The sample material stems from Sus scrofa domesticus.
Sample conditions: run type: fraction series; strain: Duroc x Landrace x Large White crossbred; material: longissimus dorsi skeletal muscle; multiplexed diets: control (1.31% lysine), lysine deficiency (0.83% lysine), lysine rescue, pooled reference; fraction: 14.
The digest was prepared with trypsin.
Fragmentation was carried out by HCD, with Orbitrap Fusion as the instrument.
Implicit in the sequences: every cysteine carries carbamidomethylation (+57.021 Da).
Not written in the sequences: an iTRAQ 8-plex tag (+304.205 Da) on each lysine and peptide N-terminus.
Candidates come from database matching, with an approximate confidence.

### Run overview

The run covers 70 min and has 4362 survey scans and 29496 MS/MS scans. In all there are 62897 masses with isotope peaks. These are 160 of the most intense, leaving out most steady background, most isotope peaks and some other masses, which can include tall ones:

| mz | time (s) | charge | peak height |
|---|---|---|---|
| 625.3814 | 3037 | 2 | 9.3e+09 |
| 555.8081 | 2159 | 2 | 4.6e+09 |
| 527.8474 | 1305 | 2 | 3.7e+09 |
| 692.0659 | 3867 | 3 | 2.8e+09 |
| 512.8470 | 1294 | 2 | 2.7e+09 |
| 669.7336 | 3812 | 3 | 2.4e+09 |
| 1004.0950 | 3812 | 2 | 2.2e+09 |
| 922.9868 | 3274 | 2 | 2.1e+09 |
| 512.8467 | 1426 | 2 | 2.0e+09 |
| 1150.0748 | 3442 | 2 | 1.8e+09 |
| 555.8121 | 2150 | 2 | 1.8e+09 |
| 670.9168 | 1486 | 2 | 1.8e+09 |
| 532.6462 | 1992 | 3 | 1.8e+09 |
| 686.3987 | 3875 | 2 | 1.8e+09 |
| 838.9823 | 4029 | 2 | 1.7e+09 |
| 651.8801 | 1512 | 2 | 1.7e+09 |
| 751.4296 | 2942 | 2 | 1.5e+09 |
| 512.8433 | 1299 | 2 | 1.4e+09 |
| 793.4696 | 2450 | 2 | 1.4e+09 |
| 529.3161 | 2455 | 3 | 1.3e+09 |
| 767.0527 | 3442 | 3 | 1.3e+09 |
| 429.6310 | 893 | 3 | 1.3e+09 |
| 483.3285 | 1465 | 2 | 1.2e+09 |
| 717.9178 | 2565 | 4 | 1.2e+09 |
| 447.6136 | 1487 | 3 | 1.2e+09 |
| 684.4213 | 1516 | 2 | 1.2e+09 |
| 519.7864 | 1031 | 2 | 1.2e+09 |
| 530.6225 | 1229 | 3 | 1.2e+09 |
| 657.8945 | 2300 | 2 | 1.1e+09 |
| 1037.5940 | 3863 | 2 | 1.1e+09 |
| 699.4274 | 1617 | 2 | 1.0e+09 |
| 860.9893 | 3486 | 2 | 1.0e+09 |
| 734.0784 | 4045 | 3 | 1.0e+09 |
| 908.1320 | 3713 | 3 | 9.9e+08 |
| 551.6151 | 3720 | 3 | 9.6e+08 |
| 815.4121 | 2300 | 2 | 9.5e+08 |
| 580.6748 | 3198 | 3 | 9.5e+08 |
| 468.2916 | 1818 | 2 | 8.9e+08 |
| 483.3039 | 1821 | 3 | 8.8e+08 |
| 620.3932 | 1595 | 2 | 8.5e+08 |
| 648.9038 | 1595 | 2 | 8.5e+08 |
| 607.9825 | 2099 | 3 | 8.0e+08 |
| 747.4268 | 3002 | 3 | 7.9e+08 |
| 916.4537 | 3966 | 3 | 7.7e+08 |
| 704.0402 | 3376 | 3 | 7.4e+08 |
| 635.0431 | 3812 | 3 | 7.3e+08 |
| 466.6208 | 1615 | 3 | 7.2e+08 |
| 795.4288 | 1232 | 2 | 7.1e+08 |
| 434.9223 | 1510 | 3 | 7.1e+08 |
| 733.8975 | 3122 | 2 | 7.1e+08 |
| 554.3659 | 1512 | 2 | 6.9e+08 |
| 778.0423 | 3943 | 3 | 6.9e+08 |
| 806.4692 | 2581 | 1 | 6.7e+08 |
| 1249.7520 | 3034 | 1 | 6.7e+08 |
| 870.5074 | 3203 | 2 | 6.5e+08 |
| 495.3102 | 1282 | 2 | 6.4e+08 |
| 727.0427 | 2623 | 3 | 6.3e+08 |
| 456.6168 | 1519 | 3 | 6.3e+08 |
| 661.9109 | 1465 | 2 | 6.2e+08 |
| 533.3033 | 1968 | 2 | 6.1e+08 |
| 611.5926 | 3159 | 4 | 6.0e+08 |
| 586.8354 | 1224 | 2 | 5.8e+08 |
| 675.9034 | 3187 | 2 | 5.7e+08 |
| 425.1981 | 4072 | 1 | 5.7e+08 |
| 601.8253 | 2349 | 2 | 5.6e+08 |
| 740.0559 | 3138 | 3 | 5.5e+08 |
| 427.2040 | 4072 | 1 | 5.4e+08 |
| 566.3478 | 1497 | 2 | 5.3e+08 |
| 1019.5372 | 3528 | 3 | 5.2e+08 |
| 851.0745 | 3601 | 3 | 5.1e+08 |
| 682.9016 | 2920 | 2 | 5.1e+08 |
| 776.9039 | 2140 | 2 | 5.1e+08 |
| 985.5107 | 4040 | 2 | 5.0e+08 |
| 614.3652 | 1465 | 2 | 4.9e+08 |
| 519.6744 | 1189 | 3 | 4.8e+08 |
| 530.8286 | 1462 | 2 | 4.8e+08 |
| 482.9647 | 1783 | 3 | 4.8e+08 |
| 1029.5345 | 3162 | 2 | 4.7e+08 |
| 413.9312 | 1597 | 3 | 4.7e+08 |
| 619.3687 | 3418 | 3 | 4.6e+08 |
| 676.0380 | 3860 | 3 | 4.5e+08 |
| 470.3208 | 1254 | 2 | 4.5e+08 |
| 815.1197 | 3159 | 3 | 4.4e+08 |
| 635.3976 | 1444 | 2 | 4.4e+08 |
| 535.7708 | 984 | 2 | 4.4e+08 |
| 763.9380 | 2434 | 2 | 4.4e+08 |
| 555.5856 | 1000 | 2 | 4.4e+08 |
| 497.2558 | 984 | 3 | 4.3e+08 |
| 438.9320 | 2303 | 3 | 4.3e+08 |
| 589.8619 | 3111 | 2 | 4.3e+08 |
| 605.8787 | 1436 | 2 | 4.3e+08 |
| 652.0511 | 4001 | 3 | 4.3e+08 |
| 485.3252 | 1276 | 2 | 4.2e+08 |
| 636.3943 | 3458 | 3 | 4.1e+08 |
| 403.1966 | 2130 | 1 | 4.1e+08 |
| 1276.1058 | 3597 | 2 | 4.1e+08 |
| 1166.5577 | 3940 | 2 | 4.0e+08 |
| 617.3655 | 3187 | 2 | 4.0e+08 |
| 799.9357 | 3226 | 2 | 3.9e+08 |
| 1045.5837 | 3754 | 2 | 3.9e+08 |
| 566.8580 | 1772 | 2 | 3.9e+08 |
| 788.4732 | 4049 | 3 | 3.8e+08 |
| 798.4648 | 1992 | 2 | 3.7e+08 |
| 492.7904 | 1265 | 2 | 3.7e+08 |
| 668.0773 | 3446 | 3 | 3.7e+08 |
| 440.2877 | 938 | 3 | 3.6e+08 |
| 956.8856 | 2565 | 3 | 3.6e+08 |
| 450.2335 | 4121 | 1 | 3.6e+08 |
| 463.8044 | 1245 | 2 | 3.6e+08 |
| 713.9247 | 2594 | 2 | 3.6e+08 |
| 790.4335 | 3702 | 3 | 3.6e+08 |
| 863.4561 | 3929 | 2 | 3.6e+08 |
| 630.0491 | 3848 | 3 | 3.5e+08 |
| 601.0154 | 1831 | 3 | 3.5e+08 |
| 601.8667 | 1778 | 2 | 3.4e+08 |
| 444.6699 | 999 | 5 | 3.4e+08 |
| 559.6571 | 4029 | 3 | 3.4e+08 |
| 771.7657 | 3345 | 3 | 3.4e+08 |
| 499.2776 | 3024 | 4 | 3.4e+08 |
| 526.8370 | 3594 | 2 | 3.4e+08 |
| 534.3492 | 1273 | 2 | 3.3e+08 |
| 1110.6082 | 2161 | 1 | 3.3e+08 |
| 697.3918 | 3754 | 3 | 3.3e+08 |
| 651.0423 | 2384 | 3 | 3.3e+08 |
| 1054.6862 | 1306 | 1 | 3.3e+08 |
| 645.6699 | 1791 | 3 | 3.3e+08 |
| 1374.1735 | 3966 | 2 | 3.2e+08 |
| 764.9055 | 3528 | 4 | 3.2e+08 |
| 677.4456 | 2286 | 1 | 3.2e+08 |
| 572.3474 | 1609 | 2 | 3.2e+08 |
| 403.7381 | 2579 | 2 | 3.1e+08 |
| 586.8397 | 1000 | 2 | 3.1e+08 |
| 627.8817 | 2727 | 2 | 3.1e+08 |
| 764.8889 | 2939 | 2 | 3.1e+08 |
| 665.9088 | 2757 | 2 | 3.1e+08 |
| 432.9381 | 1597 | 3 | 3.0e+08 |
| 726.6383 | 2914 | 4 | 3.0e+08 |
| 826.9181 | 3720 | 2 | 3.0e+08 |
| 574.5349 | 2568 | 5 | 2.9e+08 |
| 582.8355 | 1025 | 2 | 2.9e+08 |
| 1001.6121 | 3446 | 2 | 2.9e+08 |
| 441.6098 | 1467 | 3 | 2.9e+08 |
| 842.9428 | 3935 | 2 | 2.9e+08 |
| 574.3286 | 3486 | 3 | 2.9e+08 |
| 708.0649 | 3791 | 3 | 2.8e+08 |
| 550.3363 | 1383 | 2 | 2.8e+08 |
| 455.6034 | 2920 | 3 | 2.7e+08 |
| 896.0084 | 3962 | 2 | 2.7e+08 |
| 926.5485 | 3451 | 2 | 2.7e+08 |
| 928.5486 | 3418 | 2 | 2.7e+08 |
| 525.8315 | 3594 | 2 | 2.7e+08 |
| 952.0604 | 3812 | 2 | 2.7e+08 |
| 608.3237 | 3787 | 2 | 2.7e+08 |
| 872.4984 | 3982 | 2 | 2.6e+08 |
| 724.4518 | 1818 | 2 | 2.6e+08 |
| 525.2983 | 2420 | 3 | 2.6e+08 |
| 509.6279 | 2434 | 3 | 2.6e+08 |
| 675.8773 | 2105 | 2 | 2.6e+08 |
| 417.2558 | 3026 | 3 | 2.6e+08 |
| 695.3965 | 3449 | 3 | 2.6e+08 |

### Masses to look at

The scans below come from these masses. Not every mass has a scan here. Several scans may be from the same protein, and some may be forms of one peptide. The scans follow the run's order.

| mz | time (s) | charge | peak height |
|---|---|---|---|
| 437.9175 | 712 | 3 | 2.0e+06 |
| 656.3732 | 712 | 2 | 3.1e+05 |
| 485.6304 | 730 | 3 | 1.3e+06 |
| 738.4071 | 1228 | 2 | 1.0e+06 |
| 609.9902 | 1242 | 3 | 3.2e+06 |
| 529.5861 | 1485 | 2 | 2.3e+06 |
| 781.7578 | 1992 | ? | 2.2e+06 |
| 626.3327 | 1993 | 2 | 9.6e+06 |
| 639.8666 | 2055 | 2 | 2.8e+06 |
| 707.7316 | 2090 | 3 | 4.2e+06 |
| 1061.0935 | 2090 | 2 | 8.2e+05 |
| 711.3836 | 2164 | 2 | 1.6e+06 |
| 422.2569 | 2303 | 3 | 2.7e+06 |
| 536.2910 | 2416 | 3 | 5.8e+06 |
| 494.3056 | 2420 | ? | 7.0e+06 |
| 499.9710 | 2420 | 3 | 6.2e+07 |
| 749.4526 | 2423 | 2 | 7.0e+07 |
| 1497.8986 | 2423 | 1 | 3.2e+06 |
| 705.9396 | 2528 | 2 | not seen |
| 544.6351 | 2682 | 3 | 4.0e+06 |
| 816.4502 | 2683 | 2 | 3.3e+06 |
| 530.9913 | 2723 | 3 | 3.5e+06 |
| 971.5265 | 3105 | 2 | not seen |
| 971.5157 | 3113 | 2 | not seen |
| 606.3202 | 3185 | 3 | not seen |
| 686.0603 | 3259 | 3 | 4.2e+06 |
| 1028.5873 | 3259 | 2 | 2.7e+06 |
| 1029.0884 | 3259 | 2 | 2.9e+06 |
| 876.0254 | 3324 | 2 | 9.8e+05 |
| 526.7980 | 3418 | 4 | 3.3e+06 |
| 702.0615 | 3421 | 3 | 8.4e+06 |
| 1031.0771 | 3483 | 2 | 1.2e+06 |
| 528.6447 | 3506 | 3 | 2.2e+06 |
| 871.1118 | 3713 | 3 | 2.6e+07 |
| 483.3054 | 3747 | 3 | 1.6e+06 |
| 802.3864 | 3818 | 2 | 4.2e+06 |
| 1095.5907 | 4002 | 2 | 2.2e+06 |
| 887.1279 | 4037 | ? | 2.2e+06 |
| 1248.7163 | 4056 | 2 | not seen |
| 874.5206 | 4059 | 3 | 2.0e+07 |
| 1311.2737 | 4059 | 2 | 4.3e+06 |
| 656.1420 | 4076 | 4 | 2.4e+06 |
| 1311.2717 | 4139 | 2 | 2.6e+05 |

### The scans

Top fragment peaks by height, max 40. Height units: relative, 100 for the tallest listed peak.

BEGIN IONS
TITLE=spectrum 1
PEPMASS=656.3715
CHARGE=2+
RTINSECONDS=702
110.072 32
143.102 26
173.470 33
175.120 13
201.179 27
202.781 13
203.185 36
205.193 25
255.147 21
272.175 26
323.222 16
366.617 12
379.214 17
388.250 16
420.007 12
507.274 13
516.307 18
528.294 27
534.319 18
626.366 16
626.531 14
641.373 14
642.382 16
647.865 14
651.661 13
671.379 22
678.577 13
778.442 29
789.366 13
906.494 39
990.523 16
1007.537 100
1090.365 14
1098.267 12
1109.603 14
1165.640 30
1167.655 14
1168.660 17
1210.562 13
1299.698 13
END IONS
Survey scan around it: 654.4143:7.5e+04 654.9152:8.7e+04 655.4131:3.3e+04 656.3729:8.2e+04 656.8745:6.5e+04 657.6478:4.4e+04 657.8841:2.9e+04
Proposed sequence: TQHIQQPR - 0.99
From: Death associated protein (DAP, A0A8D1IEW7)
Peak identities: 175.120 (y_1) | 272.175 (y_2) | 528.294 (y_4) | 641.373 (y_5) | 778.442 (y_6) | 906.494 (y_7) | 534.319 (b_2) | 671.379 (b_3) | 255.147 (y_2-NH3) | 516.307 (b_2-H2O) | 647.865 (parent-NH3²⁺) | 110.072 (immonium H)

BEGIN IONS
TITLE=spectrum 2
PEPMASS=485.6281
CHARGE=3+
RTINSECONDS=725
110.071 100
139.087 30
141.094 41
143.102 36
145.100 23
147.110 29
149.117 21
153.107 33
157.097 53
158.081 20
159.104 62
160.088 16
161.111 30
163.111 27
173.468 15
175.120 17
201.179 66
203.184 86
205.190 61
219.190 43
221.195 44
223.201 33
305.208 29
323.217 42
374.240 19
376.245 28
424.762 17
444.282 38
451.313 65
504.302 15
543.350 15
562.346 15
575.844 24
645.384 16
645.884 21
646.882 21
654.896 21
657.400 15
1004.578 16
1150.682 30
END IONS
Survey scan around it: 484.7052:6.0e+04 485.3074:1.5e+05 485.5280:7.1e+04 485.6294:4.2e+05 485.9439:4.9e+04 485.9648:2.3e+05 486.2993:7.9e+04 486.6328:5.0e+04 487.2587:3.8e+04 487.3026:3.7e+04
Proposed sequence: RVNTTQK - 0.60
From: Large ribosomal subunit protein uL4 (RPL4, A0A0B8RT95), if the peptide is right
Peak identities: 451.313 (y_1) | 1004.578 (b_6) | 562.346 (y_2-NH3) | 543.350 (b_2-NH3) | 657.400 (b_3-NH3)

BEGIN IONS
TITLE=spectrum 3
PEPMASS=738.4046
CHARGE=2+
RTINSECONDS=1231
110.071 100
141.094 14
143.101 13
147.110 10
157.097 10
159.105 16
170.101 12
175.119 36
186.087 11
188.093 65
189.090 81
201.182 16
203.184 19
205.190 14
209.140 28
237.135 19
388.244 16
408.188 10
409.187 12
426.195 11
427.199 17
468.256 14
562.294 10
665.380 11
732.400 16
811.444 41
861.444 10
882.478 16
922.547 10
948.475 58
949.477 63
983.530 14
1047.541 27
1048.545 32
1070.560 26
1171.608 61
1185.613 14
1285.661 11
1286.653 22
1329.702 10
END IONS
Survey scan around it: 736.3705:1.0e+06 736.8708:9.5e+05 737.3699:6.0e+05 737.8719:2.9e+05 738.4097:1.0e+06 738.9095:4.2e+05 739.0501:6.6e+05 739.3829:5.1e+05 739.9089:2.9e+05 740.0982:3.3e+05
Proposed sequence: TSTAPAASPNVR - 0.90
From: Pyruvate carboxylase (A0A8D1FAS8)
Peak identities: 175.119 (y_1) | 811.444 (y_8) | 882.478 (y_9) | 983.530 (y_10) | 1070.560 (y_11) | 665.380 (b_4) | 468.256 (y_4-NH3) | 1185.613 (b_10-NH3)

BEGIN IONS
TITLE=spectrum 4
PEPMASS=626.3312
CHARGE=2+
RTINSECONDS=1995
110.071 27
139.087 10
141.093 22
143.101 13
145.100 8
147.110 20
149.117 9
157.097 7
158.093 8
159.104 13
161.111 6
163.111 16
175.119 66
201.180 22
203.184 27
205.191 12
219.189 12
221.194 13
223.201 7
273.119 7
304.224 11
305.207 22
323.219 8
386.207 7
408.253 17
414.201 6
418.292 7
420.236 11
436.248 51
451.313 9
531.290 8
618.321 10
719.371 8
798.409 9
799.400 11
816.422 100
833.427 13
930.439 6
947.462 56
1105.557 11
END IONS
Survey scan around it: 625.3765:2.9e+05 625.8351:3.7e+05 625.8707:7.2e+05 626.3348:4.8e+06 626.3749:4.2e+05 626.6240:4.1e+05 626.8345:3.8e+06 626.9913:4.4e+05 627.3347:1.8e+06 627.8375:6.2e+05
Proposed sequence: MPTSGALDR - 0.99
From: Phosphoglucomutase-1 (A0A480K2R3)
Peak identities: 175.119 (y_1) | 531.290 (y_5) | 618.321 (y_6) | 719.371 (y_7) | 816.422 (y_8) | 158.093 (y_1-NH3) | 273.119 (y_2-NH3) | 386.207 (y_3-NH3) | 798.409 (y_8-H2O) | 799.400 (y_8-NH3) | 414.201 (internal PTSGA)

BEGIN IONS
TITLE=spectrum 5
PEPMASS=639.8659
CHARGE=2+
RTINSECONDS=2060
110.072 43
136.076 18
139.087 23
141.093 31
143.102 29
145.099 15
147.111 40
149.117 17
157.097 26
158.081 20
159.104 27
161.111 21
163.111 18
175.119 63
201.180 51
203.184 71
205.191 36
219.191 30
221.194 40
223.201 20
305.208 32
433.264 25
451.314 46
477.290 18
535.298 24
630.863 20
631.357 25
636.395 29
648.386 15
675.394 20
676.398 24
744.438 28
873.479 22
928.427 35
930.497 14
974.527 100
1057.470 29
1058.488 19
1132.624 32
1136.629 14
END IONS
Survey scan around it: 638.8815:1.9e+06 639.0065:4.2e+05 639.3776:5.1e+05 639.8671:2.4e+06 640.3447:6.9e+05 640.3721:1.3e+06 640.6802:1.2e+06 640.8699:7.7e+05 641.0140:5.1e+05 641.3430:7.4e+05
Proposed sequence: TELQNTLR - 0.98
From: Oxysterol-binding protein (OSBP, A0A8D2C1E2)
Peak identities: 175.119 (y_1) | 631.357 (y_5) | 744.438 (y_6) | 873.479 (y_7) | 535.298 (b_2) | 648.386 (b_3) | 630.863 (parent-H2O²⁺)

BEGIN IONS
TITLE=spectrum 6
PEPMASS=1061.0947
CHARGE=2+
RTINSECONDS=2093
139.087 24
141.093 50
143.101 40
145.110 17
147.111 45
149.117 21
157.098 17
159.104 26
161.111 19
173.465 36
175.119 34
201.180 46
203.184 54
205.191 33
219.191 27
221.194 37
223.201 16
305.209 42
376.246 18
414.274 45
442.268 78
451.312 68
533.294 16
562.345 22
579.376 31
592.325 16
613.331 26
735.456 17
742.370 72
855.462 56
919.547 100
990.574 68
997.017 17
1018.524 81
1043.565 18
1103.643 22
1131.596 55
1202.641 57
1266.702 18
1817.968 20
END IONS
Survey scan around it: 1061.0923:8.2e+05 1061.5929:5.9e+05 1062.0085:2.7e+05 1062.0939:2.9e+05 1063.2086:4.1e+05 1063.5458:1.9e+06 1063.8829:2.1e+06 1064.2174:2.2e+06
Proposed sequence: HGNEIYIAPSGVQK - 0.99
From: Methylthioribulose-1-phosphate dehydratase (APIP, A0A8D0KDE0)
Peak identities: 451.312 (y_1) | 579.376 (y_2) | 735.456 (y_4) | 919.547 (y_6) | 990.574 (y_7) | 1103.643 (y_8) | 1266.702 (y_9) | 442.268 (b_1) | 613.331 (b_3) | 742.370 (b_4) | 855.462 (b_5) | 1018.524 (b_6) | 1131.596 (b_7) | 1202.641 (b_8) | 562.345 (y_2-NH3) | 414.274 (a_1) | 157.098 (internal GV) | 305.209 (intact tag)

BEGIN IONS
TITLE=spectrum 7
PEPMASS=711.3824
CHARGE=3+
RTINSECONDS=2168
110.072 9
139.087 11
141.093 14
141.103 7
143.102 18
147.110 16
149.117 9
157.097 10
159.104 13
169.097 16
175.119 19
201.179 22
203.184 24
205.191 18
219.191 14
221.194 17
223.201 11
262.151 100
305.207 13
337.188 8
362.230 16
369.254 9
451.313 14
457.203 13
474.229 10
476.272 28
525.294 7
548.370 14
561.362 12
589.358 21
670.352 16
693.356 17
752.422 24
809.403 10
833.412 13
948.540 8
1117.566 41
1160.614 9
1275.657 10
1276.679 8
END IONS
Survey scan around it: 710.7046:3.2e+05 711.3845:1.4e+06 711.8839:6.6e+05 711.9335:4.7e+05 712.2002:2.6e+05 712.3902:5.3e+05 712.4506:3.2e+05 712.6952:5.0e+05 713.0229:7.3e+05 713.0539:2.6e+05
Proposed sequence: none found

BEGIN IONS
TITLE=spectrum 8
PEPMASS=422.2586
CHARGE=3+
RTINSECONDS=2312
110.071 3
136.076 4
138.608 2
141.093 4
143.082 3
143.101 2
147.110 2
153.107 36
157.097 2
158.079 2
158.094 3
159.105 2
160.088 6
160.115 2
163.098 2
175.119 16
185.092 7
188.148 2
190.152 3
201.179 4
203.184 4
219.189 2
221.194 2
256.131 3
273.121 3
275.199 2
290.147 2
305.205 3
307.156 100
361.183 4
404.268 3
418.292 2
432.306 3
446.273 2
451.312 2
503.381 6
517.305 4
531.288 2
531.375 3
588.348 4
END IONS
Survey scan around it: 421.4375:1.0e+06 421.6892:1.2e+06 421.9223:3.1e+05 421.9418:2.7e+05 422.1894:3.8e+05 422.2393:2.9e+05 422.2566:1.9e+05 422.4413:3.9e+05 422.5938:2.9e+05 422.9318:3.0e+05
Proposed sequence: unknown

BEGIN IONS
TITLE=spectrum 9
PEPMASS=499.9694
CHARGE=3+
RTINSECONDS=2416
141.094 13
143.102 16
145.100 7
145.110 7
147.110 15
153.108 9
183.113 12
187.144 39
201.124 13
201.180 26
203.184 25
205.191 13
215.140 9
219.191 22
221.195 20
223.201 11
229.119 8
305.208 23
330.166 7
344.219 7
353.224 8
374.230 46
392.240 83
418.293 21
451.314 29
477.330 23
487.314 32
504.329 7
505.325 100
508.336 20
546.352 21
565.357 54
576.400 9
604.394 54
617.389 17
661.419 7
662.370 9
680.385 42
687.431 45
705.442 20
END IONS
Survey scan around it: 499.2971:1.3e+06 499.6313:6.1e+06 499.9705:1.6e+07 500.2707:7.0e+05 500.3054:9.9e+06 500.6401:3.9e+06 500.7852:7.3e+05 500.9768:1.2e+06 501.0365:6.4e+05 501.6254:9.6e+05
Proposed sequence: SIVTLDGGK - 0.99
From: Fatty acid-binding protein, heart (FABP3, O02772)
Peak identities: 451.314 (y_1) | 508.336 (y_2) | 565.357 (y_3) | 680.385 (y_4) | 392.240 (b_1) | 505.325 (b_2) | 604.394 (b_3) | 705.442 (b_4) | 662.370 (y_4-H2O) | 487.314 (b_2-H2O) | 687.431 (b_4-H2O) | 477.330 (a_2) | 576.400 (a_3) | 183.113 (internal VT-H2O) | 201.124 (internal VT) | 229.119 (internal LD) | 330.166 (internal TLD) | 305.208 (intact tag)

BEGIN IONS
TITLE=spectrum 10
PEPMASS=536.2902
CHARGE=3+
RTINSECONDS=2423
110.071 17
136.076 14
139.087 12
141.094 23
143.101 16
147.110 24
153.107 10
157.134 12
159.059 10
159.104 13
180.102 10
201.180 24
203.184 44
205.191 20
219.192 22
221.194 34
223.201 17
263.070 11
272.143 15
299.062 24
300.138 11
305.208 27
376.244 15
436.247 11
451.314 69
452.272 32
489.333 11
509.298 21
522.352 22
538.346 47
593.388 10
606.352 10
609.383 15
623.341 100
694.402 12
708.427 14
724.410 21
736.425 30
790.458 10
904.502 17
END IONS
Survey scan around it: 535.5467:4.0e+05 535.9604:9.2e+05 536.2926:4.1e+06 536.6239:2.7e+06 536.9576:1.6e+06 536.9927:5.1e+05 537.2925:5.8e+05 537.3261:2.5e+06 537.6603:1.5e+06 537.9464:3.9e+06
Proposed sequence: FGNLM(+15.99)DASK - 0.99
From: Phosphoglucomutase-1 (A0A480K2R3)
Peak identities: 451.314 (y_1) | 538.346 (y_2) | 609.383 (y_3) | 724.410 (y_4) | 509.298 (b_2) | 623.341 (b_3) | 736.425 (b_4) | 708.427 (a_4)

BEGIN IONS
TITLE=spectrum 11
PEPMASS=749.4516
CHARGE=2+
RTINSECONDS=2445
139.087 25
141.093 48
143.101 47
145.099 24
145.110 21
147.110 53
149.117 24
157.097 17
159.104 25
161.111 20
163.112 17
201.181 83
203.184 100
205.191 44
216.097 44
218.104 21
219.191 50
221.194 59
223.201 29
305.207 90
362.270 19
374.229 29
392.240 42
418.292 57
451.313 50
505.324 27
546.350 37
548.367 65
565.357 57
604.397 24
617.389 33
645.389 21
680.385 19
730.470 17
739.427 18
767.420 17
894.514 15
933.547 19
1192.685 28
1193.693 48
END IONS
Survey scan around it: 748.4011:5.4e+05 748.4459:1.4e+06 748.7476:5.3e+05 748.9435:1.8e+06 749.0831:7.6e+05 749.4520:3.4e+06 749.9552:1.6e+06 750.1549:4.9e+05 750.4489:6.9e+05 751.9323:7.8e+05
The same neutral mass as scan 9, in a different charge state and at about the same time. The peaks in common include that scan's b_1, b_2, b_3, y_1, y_3 and y_4.
Proposed sequence: SIVTLDGGK - 0.99
From: Fatty acid-binding protein, heart (FABP3, O02772)
Peak identities: 451.313 (y_1) | 565.357 (y_3) | 680.385 (y_4) | 894.514 (y_6) | 392.240 (b_1) | 505.324 (b_2) | 604.397 (b_3) | 933.547 (b_6)

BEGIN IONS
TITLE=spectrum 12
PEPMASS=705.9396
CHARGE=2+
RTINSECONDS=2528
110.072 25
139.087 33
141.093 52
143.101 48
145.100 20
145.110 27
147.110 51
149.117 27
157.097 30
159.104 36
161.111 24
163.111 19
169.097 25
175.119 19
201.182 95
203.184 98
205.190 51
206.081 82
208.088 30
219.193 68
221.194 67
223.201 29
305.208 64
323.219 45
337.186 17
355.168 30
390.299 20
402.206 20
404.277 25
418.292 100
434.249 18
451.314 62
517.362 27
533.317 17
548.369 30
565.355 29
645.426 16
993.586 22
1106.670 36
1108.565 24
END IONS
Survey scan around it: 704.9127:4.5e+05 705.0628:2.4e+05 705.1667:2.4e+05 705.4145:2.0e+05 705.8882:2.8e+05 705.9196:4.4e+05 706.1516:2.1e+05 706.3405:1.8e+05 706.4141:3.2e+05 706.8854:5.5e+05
Proposed sequence: LISDINK - 0.60
Peak identities: 451.314 (y_1) | 565.355 (y_2) | 993.586 (y_6) | 418.292 (b_1) | 390.299 (a_1)

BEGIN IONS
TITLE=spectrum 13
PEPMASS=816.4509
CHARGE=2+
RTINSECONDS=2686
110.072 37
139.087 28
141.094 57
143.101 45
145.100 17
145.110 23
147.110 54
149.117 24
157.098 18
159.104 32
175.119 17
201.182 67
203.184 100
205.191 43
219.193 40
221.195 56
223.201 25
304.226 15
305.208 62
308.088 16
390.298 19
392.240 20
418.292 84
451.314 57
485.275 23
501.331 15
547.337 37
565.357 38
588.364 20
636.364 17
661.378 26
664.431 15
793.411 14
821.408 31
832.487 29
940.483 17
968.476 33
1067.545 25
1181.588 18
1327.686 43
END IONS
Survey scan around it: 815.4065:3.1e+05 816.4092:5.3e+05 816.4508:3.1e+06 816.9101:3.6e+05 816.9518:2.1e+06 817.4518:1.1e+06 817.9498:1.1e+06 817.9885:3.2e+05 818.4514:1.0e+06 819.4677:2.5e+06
Proposed sequence: IENCFVNK - 0.99
From: PZP alpha-2-macroglobulin like (PZP, A0A8D0PV72)
Peak identities: 451.314 (y_1) | 565.357 (y_2) | 664.431 (y_3) | 418.292 (b_1) | 547.337 (b_2) | 661.378 (b_3) | 821.408 (b_4) | 968.476 (b_5) | 1067.545 (b_6) | 1181.588 (b_7) | 390.298 (a_1) | 793.411 (a_4) | 940.483 (a_5)

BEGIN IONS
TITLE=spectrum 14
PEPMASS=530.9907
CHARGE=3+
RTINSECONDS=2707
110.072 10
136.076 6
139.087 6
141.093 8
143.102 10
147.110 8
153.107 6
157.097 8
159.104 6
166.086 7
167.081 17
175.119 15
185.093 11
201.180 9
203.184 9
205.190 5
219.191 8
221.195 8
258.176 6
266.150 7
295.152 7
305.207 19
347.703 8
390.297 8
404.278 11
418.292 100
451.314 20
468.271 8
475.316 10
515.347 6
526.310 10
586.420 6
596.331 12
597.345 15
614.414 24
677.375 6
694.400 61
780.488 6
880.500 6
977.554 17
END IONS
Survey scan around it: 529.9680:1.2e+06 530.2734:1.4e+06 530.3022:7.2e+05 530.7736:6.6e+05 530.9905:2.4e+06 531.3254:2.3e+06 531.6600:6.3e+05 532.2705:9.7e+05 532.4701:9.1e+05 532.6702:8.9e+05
Proposed sequence: LPVPSVPATIHR - 0.99
From: Carnitine O-palmitoyltransferase 1, muscle isoform (CPT1B, Q8HY46)
Peak identities: 175.119 (y_1) | 526.310 (y_4) | 597.345 (y_5) | 694.400 (y_6) | 347.703 (y_6²⁺) | 880.500 (y_8) | 977.554 (y_9) | 418.292 (b_1) | 515.347 (b_2) | 614.414 (b_3) | 295.152 (y_2-NH3) | 677.375 (y_6-NH3) | 780.488 (b_5-H2O) | 390.297 (a_1) | 586.420 (a_3) | 157.097 (internal PS-CO) | 167.081 (internal PS-H2O) | 185.093 (internal PS) | 110.072 (immonium H)

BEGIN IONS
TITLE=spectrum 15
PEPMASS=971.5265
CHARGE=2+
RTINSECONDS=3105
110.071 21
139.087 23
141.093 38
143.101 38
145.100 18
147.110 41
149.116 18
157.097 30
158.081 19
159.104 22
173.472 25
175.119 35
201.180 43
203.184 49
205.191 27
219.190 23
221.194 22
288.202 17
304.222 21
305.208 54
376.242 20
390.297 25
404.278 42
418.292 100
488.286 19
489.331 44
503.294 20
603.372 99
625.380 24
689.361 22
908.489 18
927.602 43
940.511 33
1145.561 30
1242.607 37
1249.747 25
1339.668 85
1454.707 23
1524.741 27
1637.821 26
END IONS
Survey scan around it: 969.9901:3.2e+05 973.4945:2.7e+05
Proposed sequence: LANPPPMVEGEGLASR - 0.90
From: Ankyrin 3 (A0A8D0NUY2)
Peak identities: 175.119 (y_1) | 503.294 (y_5) | 689.361 (y_7) | 1145.561 (y_11) | 1242.607 (y_12) | 1339.668 (y_13) | 1524.741 (y_15) | 418.292 (b_1) | 489.331 (b_2) | 603.372 (b_3) | 390.297 (a_1)

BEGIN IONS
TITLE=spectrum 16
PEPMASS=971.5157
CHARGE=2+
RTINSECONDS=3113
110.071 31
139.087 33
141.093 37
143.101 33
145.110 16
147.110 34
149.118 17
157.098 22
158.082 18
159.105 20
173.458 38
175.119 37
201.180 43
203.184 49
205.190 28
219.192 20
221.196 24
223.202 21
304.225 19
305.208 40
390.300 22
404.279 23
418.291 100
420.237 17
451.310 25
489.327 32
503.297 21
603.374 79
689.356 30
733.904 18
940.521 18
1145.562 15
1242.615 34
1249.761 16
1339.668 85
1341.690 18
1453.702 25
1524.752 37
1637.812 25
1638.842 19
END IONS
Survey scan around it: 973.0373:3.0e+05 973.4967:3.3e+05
The same precursor as scan 15 and at about the same time. Recurring here: scan 15's b_3, y_1, y_5, y_7, y_11, y_12, y_13 and y_15.
Proposed sequence: LANPPPMVEGEGLASR - 0.99
From: Ankyrin 3 (A0A8D0NUY2)
Peak identities: 175.119 (y_1) | 503.297 (y_5) | 689.356 (y_7) | 1145.562 (y_11) | 1242.615 (y_12) | 1339.668 (y_13) | 1453.702 (y_14) | 1524.752 (y_15) | 418.291 (b_1) | 489.327 (b_2) | 603.374 (b_3) | 390.300 (a_1)

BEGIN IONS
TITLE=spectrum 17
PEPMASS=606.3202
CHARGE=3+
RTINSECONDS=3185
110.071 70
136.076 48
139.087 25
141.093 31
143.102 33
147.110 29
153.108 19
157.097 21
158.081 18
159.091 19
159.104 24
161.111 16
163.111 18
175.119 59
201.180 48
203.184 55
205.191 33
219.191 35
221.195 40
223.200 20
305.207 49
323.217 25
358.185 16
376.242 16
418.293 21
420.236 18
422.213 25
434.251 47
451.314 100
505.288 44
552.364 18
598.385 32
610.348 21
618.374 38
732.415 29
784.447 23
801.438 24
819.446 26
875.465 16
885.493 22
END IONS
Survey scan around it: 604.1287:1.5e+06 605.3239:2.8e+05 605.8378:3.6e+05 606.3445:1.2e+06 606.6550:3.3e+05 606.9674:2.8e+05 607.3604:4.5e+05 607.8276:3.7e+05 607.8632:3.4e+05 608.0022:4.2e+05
Proposed sequence: SGHEQVVEMLLDR - 0.90
From: Ankyrin 3 (A0A8D0NUY2)
Peak identities: 175.119 (y_1) | 875.465 (y_7) | 358.185 (b_4²⁺) | 422.213 (b_5²⁺) | 110.071 (immonium H)

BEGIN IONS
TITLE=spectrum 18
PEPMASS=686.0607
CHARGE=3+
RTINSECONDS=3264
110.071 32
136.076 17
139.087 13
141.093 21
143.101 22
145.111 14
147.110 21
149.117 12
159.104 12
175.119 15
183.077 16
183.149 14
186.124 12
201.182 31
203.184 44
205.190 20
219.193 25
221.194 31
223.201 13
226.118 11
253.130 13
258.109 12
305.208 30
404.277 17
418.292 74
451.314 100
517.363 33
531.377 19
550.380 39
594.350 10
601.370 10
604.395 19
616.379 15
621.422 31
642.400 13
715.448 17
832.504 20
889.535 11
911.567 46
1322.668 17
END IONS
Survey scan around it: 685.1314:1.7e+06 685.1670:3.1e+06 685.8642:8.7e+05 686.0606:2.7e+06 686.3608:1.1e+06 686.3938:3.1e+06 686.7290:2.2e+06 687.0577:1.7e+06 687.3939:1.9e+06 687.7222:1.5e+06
Proposed sequence: LVSLDGSGSSDLAVK - 0.99
From: PZP alpha-2-macroglobulin like (PZP, A0A8D0PV72)
Peak identities: 451.314 (y_1) | 550.380 (y_2) | 621.422 (y_3) | 418.292 (b_1) | 517.363 (b_2) | 604.395 (b_3) | 832.504 (b_5) | 1322.668 (b_11)

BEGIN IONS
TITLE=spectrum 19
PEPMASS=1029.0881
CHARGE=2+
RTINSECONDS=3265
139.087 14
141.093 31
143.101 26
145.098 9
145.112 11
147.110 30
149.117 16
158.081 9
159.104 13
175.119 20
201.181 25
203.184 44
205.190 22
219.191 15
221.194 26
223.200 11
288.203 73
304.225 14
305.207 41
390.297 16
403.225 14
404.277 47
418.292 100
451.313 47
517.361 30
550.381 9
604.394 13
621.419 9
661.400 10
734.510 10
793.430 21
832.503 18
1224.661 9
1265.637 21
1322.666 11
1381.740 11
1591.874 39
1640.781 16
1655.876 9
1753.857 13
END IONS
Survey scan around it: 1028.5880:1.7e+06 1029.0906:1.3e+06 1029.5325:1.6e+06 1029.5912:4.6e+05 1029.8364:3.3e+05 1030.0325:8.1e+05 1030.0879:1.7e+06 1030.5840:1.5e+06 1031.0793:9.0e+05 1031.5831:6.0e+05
Proposed sequence: LVSLDGSGSSDLAVK via the M+1 peak - 0.99
From: PZP alpha-2-macroglobulin like (PZP, A0A8D0PV72)
Peak identities: 451.313 (y_1) | 550.381 (y_2) | 621.419 (y_3) | 734.510 (y_4) | 1224.661 (y_10) | 418.292 (b_1) | 517.361 (b_2) | 604.394 (b_3) | 832.503 (b_5) | 1322.666 (b_11) | 390.297 (a_1) | 305.207 (intact tag)

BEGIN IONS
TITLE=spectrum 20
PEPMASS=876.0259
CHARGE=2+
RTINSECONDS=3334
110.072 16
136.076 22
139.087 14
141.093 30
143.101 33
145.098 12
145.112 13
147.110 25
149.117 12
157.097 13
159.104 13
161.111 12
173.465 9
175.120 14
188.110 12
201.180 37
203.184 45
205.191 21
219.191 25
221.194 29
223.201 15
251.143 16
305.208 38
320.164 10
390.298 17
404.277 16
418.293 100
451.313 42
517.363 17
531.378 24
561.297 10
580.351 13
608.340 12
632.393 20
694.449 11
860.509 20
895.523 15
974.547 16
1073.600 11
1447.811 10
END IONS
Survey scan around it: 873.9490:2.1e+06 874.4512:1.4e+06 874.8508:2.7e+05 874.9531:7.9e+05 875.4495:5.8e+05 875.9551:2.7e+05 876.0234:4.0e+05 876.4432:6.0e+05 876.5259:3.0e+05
Proposed sequence: IVDLDNVVQK - 0.99
From: MICOS complex subunit MIC60 (A0A481C5P1)
Peak identities: 451.313 (y_1) | 418.293 (b_1) | 517.363 (b_2) | 632.393 (b_3) | 860.509 (b_5) | 974.547 (b_6) | 1073.600 (b_7) | 390.298 (a_1)

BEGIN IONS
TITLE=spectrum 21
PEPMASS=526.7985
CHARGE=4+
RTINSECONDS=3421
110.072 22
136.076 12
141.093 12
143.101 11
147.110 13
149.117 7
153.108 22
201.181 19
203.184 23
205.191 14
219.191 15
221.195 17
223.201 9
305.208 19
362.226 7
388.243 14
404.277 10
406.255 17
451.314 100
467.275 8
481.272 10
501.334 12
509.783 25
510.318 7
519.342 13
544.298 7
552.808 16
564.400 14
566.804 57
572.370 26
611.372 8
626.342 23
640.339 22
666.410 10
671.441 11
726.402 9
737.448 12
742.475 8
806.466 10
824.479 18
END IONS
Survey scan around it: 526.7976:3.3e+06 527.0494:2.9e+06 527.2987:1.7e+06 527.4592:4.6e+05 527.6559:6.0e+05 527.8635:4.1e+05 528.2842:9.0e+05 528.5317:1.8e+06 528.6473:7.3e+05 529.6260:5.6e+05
Proposed sequence: TIFASHGNFFNIK - 0.99
From: Fat storage-inducing transmembrane protein 1 (FITM1, B2MVP8)
Peak identities: 451.314 (y_1) | 564.400 (y_2) | 406.255 (b_1) | 519.342 (b_2) | 666.410 (b_3) | 737.448 (b_4) | 824.479 (b_5) | 481.272 (b_6²⁺) | 509.783 (b_7²⁺) | 566.804 (b_8²⁺) | 640.339 (b_9²⁺) | 501.334 (b_2-H2O) | 806.466 (b_5-H2O) | 110.072 (immonium H)

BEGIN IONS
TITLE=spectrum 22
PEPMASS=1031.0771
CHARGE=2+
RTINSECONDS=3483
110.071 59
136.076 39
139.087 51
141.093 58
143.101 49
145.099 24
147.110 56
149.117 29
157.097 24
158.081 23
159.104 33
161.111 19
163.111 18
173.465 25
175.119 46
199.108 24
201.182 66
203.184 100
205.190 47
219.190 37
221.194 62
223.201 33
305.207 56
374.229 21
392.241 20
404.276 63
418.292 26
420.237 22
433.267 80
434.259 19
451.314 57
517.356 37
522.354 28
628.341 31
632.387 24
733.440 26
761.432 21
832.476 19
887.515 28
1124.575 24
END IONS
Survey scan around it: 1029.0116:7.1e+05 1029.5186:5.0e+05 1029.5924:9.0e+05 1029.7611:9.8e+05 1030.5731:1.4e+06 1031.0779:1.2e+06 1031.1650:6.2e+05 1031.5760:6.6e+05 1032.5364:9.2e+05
Proposed sequence: QISQAYEVLSDAK via the M+1 peak - 0.99
From: DnaJ homolog subfamily A member 1 (DNAJA1, F1SE73)
Peak identities: 451.314 (y_1) | 522.354 (y_2) | 433.267 (b_1) | 761.432 (b_4) | 832.476 (b_5) | 1124.575 (b_7) | 733.440 (a_4) | 136.076 (immonium Y)

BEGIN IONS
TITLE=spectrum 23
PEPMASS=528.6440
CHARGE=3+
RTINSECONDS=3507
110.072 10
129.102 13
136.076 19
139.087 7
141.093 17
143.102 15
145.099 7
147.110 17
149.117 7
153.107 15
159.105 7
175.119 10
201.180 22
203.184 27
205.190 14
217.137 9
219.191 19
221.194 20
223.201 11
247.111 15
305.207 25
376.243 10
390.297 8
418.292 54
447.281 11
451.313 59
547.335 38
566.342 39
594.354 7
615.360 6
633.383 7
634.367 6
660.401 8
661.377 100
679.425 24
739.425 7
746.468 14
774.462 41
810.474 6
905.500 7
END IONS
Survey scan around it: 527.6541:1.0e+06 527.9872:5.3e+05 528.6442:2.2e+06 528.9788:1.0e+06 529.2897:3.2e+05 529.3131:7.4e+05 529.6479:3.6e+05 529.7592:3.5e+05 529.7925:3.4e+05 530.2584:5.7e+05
Proposed sequence: LENLMLDK - 0.99
From: non-specific serine/threonine protein kinase (AKT2, A0A0B8RZS0)
Peak identities: 451.313 (y_1) | 566.342 (y_2) | 679.425 (y_3) | 810.474 (y_4) | 418.292 (b_1) | 547.335 (b_2) | 661.377 (b_3) | 774.462 (b_4) | 905.500 (b_5) | 390.297 (a_1) | 633.383 (a_3) | 746.468 (a_4)

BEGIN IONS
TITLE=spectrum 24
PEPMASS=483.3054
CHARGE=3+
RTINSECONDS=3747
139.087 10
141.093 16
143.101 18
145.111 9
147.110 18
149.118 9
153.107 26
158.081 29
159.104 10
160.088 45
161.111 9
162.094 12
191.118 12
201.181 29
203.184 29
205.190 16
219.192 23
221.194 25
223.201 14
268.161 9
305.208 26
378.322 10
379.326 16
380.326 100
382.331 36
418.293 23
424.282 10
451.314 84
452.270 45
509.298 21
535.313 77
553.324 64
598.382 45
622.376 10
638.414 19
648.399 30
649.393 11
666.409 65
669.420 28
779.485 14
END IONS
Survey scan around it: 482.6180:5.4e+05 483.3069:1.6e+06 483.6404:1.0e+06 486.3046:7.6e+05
Proposed sequence: FTLIAFK - 0.99
From: Carnitine O-palmitoyltransferase 1, muscle isoform (CPT1B, Q8HY46)
Peak identities: 451.314 (y_1) | 598.382 (y_2) | 669.420 (y_3) | 553.324 (b_2) | 666.409 (b_3) | 779.485 (b_4) | 535.313 (b_2-H2O) | 648.399 (b_3-H2O) | 424.282 (a_1) | 638.414 (a_3) | 305.208 (intact tag)

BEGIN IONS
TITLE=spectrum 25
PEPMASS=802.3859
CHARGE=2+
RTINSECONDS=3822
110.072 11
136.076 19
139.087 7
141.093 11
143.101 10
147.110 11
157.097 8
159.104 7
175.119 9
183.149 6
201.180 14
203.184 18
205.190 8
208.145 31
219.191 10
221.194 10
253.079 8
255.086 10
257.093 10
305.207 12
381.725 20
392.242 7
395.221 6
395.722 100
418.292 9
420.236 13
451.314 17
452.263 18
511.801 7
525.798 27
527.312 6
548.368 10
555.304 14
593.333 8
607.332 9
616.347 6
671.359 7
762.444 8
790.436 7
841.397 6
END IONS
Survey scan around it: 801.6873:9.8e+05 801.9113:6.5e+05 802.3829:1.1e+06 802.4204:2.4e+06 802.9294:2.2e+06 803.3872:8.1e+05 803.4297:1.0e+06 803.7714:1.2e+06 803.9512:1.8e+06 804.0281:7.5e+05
Proposed sequence: DVEDMFSPFGR - 0.90
From: ELAV-like protein (ELAVL1, A0A8D1MVT4)
Peak identities: 175.119 (y_1) | 841.397 (y_7) | 420.236 (b_1) | 392.242 (a_1)

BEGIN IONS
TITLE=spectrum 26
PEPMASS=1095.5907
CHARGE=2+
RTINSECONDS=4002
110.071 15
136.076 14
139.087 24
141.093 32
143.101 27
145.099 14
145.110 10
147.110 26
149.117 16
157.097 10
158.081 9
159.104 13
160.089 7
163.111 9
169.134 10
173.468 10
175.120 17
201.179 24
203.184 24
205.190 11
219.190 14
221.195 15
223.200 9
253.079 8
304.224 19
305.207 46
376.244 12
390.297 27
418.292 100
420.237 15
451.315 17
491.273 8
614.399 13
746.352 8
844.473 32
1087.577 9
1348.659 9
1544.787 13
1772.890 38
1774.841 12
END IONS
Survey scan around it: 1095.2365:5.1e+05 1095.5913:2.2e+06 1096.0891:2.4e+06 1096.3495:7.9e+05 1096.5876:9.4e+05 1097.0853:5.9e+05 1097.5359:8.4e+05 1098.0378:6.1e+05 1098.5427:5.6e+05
Proposed sequence: IPMPVNFNEPLSMLQR - 0.90
From: Oxysterol-binding protein (OSBP, A0A8D2C1E2)
Peak identities: 175.120 (y_1) | 844.473 (y_7) | 1087.577 (y_9) | 1348.659 (y_11) | 1544.787 (y_13) | 1772.890 (y_15) | 418.292 (b_1) | 390.297 (a_1)

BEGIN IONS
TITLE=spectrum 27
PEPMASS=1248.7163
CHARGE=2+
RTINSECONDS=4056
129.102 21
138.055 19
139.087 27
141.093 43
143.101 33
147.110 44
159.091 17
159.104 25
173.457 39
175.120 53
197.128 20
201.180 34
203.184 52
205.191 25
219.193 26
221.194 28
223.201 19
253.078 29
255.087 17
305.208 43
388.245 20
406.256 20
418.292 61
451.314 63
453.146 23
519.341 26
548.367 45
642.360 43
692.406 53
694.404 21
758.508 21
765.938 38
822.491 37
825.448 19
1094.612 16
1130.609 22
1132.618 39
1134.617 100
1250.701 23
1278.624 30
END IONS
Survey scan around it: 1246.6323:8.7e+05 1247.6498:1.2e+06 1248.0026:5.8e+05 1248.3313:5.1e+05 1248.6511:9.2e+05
Proposed sequence: LFEMVLGSPPYTVPLPK - 0.85
From: MICOS complex subunit MIC60 (A0A481C5P1)
Peak identities: 451.314 (y_1) | 548.367 (y_2) | 758.508 (y_4) | 418.292 (b_1) | 694.404 (b_3) | 825.448 (b_4) | 1094.612 (b_7)

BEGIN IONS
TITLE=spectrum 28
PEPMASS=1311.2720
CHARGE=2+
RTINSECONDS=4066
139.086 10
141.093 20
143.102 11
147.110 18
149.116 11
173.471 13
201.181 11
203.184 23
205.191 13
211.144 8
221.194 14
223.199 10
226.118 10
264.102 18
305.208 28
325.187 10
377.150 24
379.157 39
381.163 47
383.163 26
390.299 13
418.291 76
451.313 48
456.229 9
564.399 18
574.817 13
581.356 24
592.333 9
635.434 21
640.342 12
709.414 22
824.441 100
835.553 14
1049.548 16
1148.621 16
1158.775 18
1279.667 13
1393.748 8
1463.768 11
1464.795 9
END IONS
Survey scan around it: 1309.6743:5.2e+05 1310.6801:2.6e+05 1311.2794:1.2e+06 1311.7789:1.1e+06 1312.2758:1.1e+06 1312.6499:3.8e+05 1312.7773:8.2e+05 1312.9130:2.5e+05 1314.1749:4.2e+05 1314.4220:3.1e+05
Proposed sequence: IYQDPQVMLAPLISIALK - 0.99
From: Phosphoglucomutase-1 (A0A480K2R3)
Peak identities: 451.313 (y_1) | 564.399 (y_2) | 635.434 (y_3) | 835.553 (y_5) | 1158.775 (y_8) | 418.291 (b_1) | 581.356 (b_2) | 709.414 (b_3) | 824.441 (b_4) | 1049.548 (b_6) | 1148.621 (b_7) | 1279.667 (b_8) | 1463.768 (b_10) | 390.299 (a_1) | 211.144 (internal PL) | 226.118 (internal PQ) | 325.187 (internal PQV) | 640.342 (internal PQVMLA)

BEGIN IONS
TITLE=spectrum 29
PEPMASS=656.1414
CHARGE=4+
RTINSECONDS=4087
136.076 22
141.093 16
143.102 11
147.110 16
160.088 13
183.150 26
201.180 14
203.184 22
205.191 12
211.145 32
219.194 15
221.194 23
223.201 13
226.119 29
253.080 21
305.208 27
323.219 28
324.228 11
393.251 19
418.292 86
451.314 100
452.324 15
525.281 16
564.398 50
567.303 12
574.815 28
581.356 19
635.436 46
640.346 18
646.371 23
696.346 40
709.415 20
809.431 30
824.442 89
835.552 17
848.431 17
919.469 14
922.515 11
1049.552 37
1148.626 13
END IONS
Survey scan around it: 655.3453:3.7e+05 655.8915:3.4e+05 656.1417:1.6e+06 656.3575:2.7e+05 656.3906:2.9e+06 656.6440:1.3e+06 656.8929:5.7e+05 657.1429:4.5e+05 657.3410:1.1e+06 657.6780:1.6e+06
The same neutral mass as scan 28, in a different charge state and at about the same time. Recurring here: scan 28's b_3, b_4, b_6, b_7, y_1, y_2, y_3 and y_5.
Proposed sequence: IYQDPQVMLAPLISIALK - 0.99
From: Phosphoglucomutase-1 (A0A480K2R3)
Peak identities: 451.314 (y_1) | 564.398 (y_2) | 635.436 (y_3) | 835.552 (y_5) | 418.292 (b_1) | 581.356 (b_2) | 709.415 (b_3) | 824.442 (b_4) | 1049.552 (b_6) | 1148.626 (b_7) | 183.150 (internal PL-CO) | 211.145 (internal PL) | 226.119 (internal PQ) | 324.228 (internal PLI) | 640.346 (internal PQVMLA) | 136.076 (immonium Y)

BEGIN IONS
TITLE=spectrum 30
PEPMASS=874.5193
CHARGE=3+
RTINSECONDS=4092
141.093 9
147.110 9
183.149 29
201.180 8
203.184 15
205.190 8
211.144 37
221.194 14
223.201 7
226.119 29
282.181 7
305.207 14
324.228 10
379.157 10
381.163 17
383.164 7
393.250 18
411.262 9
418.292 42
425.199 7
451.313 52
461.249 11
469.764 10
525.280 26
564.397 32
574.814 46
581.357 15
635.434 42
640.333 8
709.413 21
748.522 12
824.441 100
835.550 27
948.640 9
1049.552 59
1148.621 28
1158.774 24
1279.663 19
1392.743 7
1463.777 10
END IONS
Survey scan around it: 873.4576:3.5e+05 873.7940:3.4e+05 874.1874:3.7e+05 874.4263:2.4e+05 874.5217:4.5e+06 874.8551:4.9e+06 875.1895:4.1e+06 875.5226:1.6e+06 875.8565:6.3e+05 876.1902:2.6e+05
The same neutral mass as scan 29, at another charge and at about the same time. The peaks in common include scan 29's b_3, b_4, b_6, b_7, y_1, y_2, y_3 and y_5.
Proposed sequence: IYQDPQVMLAPLISIALK - 0.99
From: Phosphoglucomutase-1 (A0A480K2R3)
Peak identities: 451.313 (y_1) | 564.397 (y_2) | 635.434 (y_3) | 748.522 (y_4) | 835.550 (y_5) | 948.640 (y_6) | 1158.774 (y_8) | 418.292 (b_1) | 581.357 (b_2) | 709.413 (b_3) | 824.441 (b_4) | 1049.552 (b_6) | 1148.621 (b_7) | 1279.663 (b_8) | 1392.743 (b_9) | 1463.777 (b_10) | 183.149 (internal PL-CO) | 211.144 (internal PL) | 226.119 (internal PQ) | 282.181 (internal LAP) | 324.228 (internal PLI)

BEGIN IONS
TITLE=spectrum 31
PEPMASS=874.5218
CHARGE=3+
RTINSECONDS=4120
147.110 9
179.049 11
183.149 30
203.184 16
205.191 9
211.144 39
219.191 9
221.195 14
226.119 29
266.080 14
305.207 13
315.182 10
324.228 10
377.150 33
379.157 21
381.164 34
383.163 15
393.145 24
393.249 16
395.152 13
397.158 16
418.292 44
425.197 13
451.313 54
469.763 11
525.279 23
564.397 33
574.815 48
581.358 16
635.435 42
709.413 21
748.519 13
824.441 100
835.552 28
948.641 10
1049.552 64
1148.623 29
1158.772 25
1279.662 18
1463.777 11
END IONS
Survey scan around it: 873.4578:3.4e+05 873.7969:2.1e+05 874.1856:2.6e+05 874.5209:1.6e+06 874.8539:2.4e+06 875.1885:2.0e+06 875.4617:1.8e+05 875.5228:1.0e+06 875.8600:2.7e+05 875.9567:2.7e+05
The same neutral mass as scan 29, in a different charge state. The peaks in common include that scan's b_3, b_4, b_6, b_7, y_1, y_2, y_3 and y_5.
Proposed sequence: IYQDPQVMLAPLISIALK - 0.99
From: Phosphoglucomutase-1 (A0A480K2R3)
Peak identities: 451.313 (y_1) | 564.397 (y_2) | 635.435 (y_3) | 748.519 (y_4) | 835.552 (y_5) | 948.641 (y_6) | 1158.772 (y_8) | 418.292 (b_1) | 581.358 (b_2) | 709.413 (b_3) | 824.441 (b_4) | 1049.552 (b_6) | 1148.623 (b_7) | 1279.662 (b_8) | 1463.777 (b_10) | 183.149 (internal PL-CO) | 211.144 (internal PL) | 226.119 (internal PQ) | 324.228 (internal PLI)

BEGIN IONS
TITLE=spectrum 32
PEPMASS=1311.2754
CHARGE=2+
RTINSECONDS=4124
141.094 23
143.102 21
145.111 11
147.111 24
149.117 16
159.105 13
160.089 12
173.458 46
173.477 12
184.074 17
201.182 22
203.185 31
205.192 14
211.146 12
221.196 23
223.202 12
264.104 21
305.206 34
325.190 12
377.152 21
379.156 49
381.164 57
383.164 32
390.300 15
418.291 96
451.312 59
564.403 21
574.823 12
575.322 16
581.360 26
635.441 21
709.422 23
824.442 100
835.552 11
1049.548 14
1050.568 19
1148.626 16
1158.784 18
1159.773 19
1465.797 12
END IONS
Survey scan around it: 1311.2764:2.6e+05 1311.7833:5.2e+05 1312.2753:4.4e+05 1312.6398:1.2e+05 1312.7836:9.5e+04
The same neutral mass as scan 30, in a different charge state. The peaks in common include that scan's b_4, b_6, b_7, y_1, y_2, y_3, y_5 and y_8.
Proposed sequence: IYQDPQVMLAPLISIALK - 0.99
From: Phosphoglucomutase-1 (A0A480K2R3)
Peak identities: 451.312 (y_1) | 564.403 (y_2) | 635.441 (y_3) | 835.552 (y_5) | 1158.784 (y_8) | 418.291 (b_1) | 581.360 (b_2) | 709.422 (b_3) | 824.442 (b_4) | 1049.548 (b_6) | 1148.626 (b_7) | 390.300 (a_1) | 211.146 (internal PL) | 325.190 (internal PQV)

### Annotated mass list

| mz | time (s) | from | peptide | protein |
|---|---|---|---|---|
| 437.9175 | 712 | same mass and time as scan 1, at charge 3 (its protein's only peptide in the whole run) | TQHIQQPR | DAP (rests on one peptide) |
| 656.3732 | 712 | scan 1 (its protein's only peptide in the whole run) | TQHIQQPR | DAP (rests on one peptide) |
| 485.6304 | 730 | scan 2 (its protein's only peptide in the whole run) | RVNTTQK (uncertain) | RPL4, if the peptide is right (rests on one peptide) |
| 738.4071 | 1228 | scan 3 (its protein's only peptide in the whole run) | TSTAPAASPNVR | Pyruvate carboxylase (A0A8D1FAS8) (rests on one peptide) |
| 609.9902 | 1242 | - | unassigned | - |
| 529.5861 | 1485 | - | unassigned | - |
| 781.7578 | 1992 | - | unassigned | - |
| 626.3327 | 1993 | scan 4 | MPTSGALDR | Phosphoglucomutase-1 (A0A480K2R3) |
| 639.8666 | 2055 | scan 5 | TELQNTLR | OSBP |
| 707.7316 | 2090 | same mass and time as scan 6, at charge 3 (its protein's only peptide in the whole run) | HGNEIYIAPSGVQK | APIP (rests on one peptide) |
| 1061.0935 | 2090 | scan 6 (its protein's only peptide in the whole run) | HGNEIYIAPSGVQK | APIP (rests on one peptide) |
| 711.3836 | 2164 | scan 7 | unassigned | - |
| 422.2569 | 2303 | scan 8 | unassigned | - |
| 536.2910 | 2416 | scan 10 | FGNLM(+15.99)DASK | Phosphoglucomutase-1 (A0A480K2R3) |
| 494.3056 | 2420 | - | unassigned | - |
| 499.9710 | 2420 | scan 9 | SIVTLDGGK | FABP3 |
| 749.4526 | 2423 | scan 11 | SIVTLDGGK | FABP3 |
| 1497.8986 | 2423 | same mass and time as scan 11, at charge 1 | SIVTLDGGK | FABP3 |
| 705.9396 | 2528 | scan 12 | LISDINK (uncertain) | - |
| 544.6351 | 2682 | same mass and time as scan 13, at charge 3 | IENCFVNK | PZP |
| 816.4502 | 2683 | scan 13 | IENCFVNK | PZP |
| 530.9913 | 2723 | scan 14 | LPVPSVPATIHR | CPT1B |
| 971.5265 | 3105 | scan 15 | LANPPPMVEGEGLASR | Ankyrin 3 (A0A8D0NUY2) |
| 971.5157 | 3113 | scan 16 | LANPPPMVEGEGLASR | Ankyrin 3 (A0A8D0NUY2) |
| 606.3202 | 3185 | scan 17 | SGHEQVVEMLLDR | Ankyrin 3 (A0A8D0NUY2) |
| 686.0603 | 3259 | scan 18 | LVSLDGSGSSDLAVK | PZP |
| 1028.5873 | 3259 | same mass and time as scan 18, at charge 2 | LVSLDGSGSSDLAVK | PZP |
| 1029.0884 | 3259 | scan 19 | LVSLDGSGSSDLAVK via the M+1 peak | PZP |
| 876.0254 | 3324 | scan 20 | IVDLDNVVQK | MICOS complex subunit MIC60 (A0A481C5P1) |
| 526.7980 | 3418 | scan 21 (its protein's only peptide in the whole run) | TIFASHGNFFNIK | FITM1 (rests on one peptide) |
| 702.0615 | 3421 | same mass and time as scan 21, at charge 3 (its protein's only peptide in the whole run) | TIFASHGNFFNIK | FITM1 (rests on one peptide) |
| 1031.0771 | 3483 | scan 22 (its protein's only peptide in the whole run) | QISQAYEVLSDAK via the M+1 peak | DNAJA1 (rests on one peptide) |
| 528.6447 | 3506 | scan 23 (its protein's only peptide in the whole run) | LENLMLDK | AKT2 (rests on one peptide) |
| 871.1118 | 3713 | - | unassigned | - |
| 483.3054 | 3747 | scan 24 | FTLIAFK | CPT1B |
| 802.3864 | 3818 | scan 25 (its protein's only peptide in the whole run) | DVEDMFSPFGR | ELAVL1 (rests on one peptide) |
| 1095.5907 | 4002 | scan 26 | IPMPVNFNEPLSMLQR | OSBP |
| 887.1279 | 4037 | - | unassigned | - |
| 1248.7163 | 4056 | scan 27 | LFEMVLGSPPYTVPLPK | MICOS complex subunit MIC60 (A0A481C5P1) |
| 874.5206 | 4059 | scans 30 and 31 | IYQDPQVMLAPLISIALK | Phosphoglucomutase-1 (A0A480K2R3) |
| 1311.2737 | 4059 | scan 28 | IYQDPQVMLAPLISIALK | Phosphoglucomutase-1 (A0A480K2R3) |
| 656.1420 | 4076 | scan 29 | IYQDPQVMLAPLISIALK | Phosphoglucomutase-1 (A0A480K2R3) |
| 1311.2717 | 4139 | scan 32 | IYQDPQVMLAPLISIALK | Phosphoglucomutase-1 (A0A480K2R3) |

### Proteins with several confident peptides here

- Scans 4, 10, 28, 29, 30, 31 and 32: 3 peptides of Phosphoglucomutase-1 (A0A480K2R3). These scans cover residues 363-371, 390-398 and 556-573 of its 590 residues.
- Scans 5 and 26: 2 peptides of Oxysterol-binding protein (OSBP, A0A8D2C1E2). These scans cover residues 207-214 and 436-451 of its 820 residues.
- Scans 13, 18 and 19: 2 peptides of PZP alpha-2-macroglobulin like (PZP, A0A8D0PV72). These scans cover residues 593-600 and 794-808 of its 1526 residues.
- Scans 14 and 24: 2 peptides of Carnitine O-palmitoyltransferase 1, muscle isoform (CPT1B, Q8HY46). These scans cover residues 176-187 and 457-463 of its 772 residues.
- Scans 15, 16 and 17: 2 peptides of Ankyrin 3 (A0A8D0NUY2). These scans cover residues 311-323 and 1029-1044 of its 4480 residues.
- Scans 20 and 27: 2 peptides of MICOS complex subunit MIC60 (A0A481C5P1). These scans cover residues 85-101 and 335-344 of its 758 residues.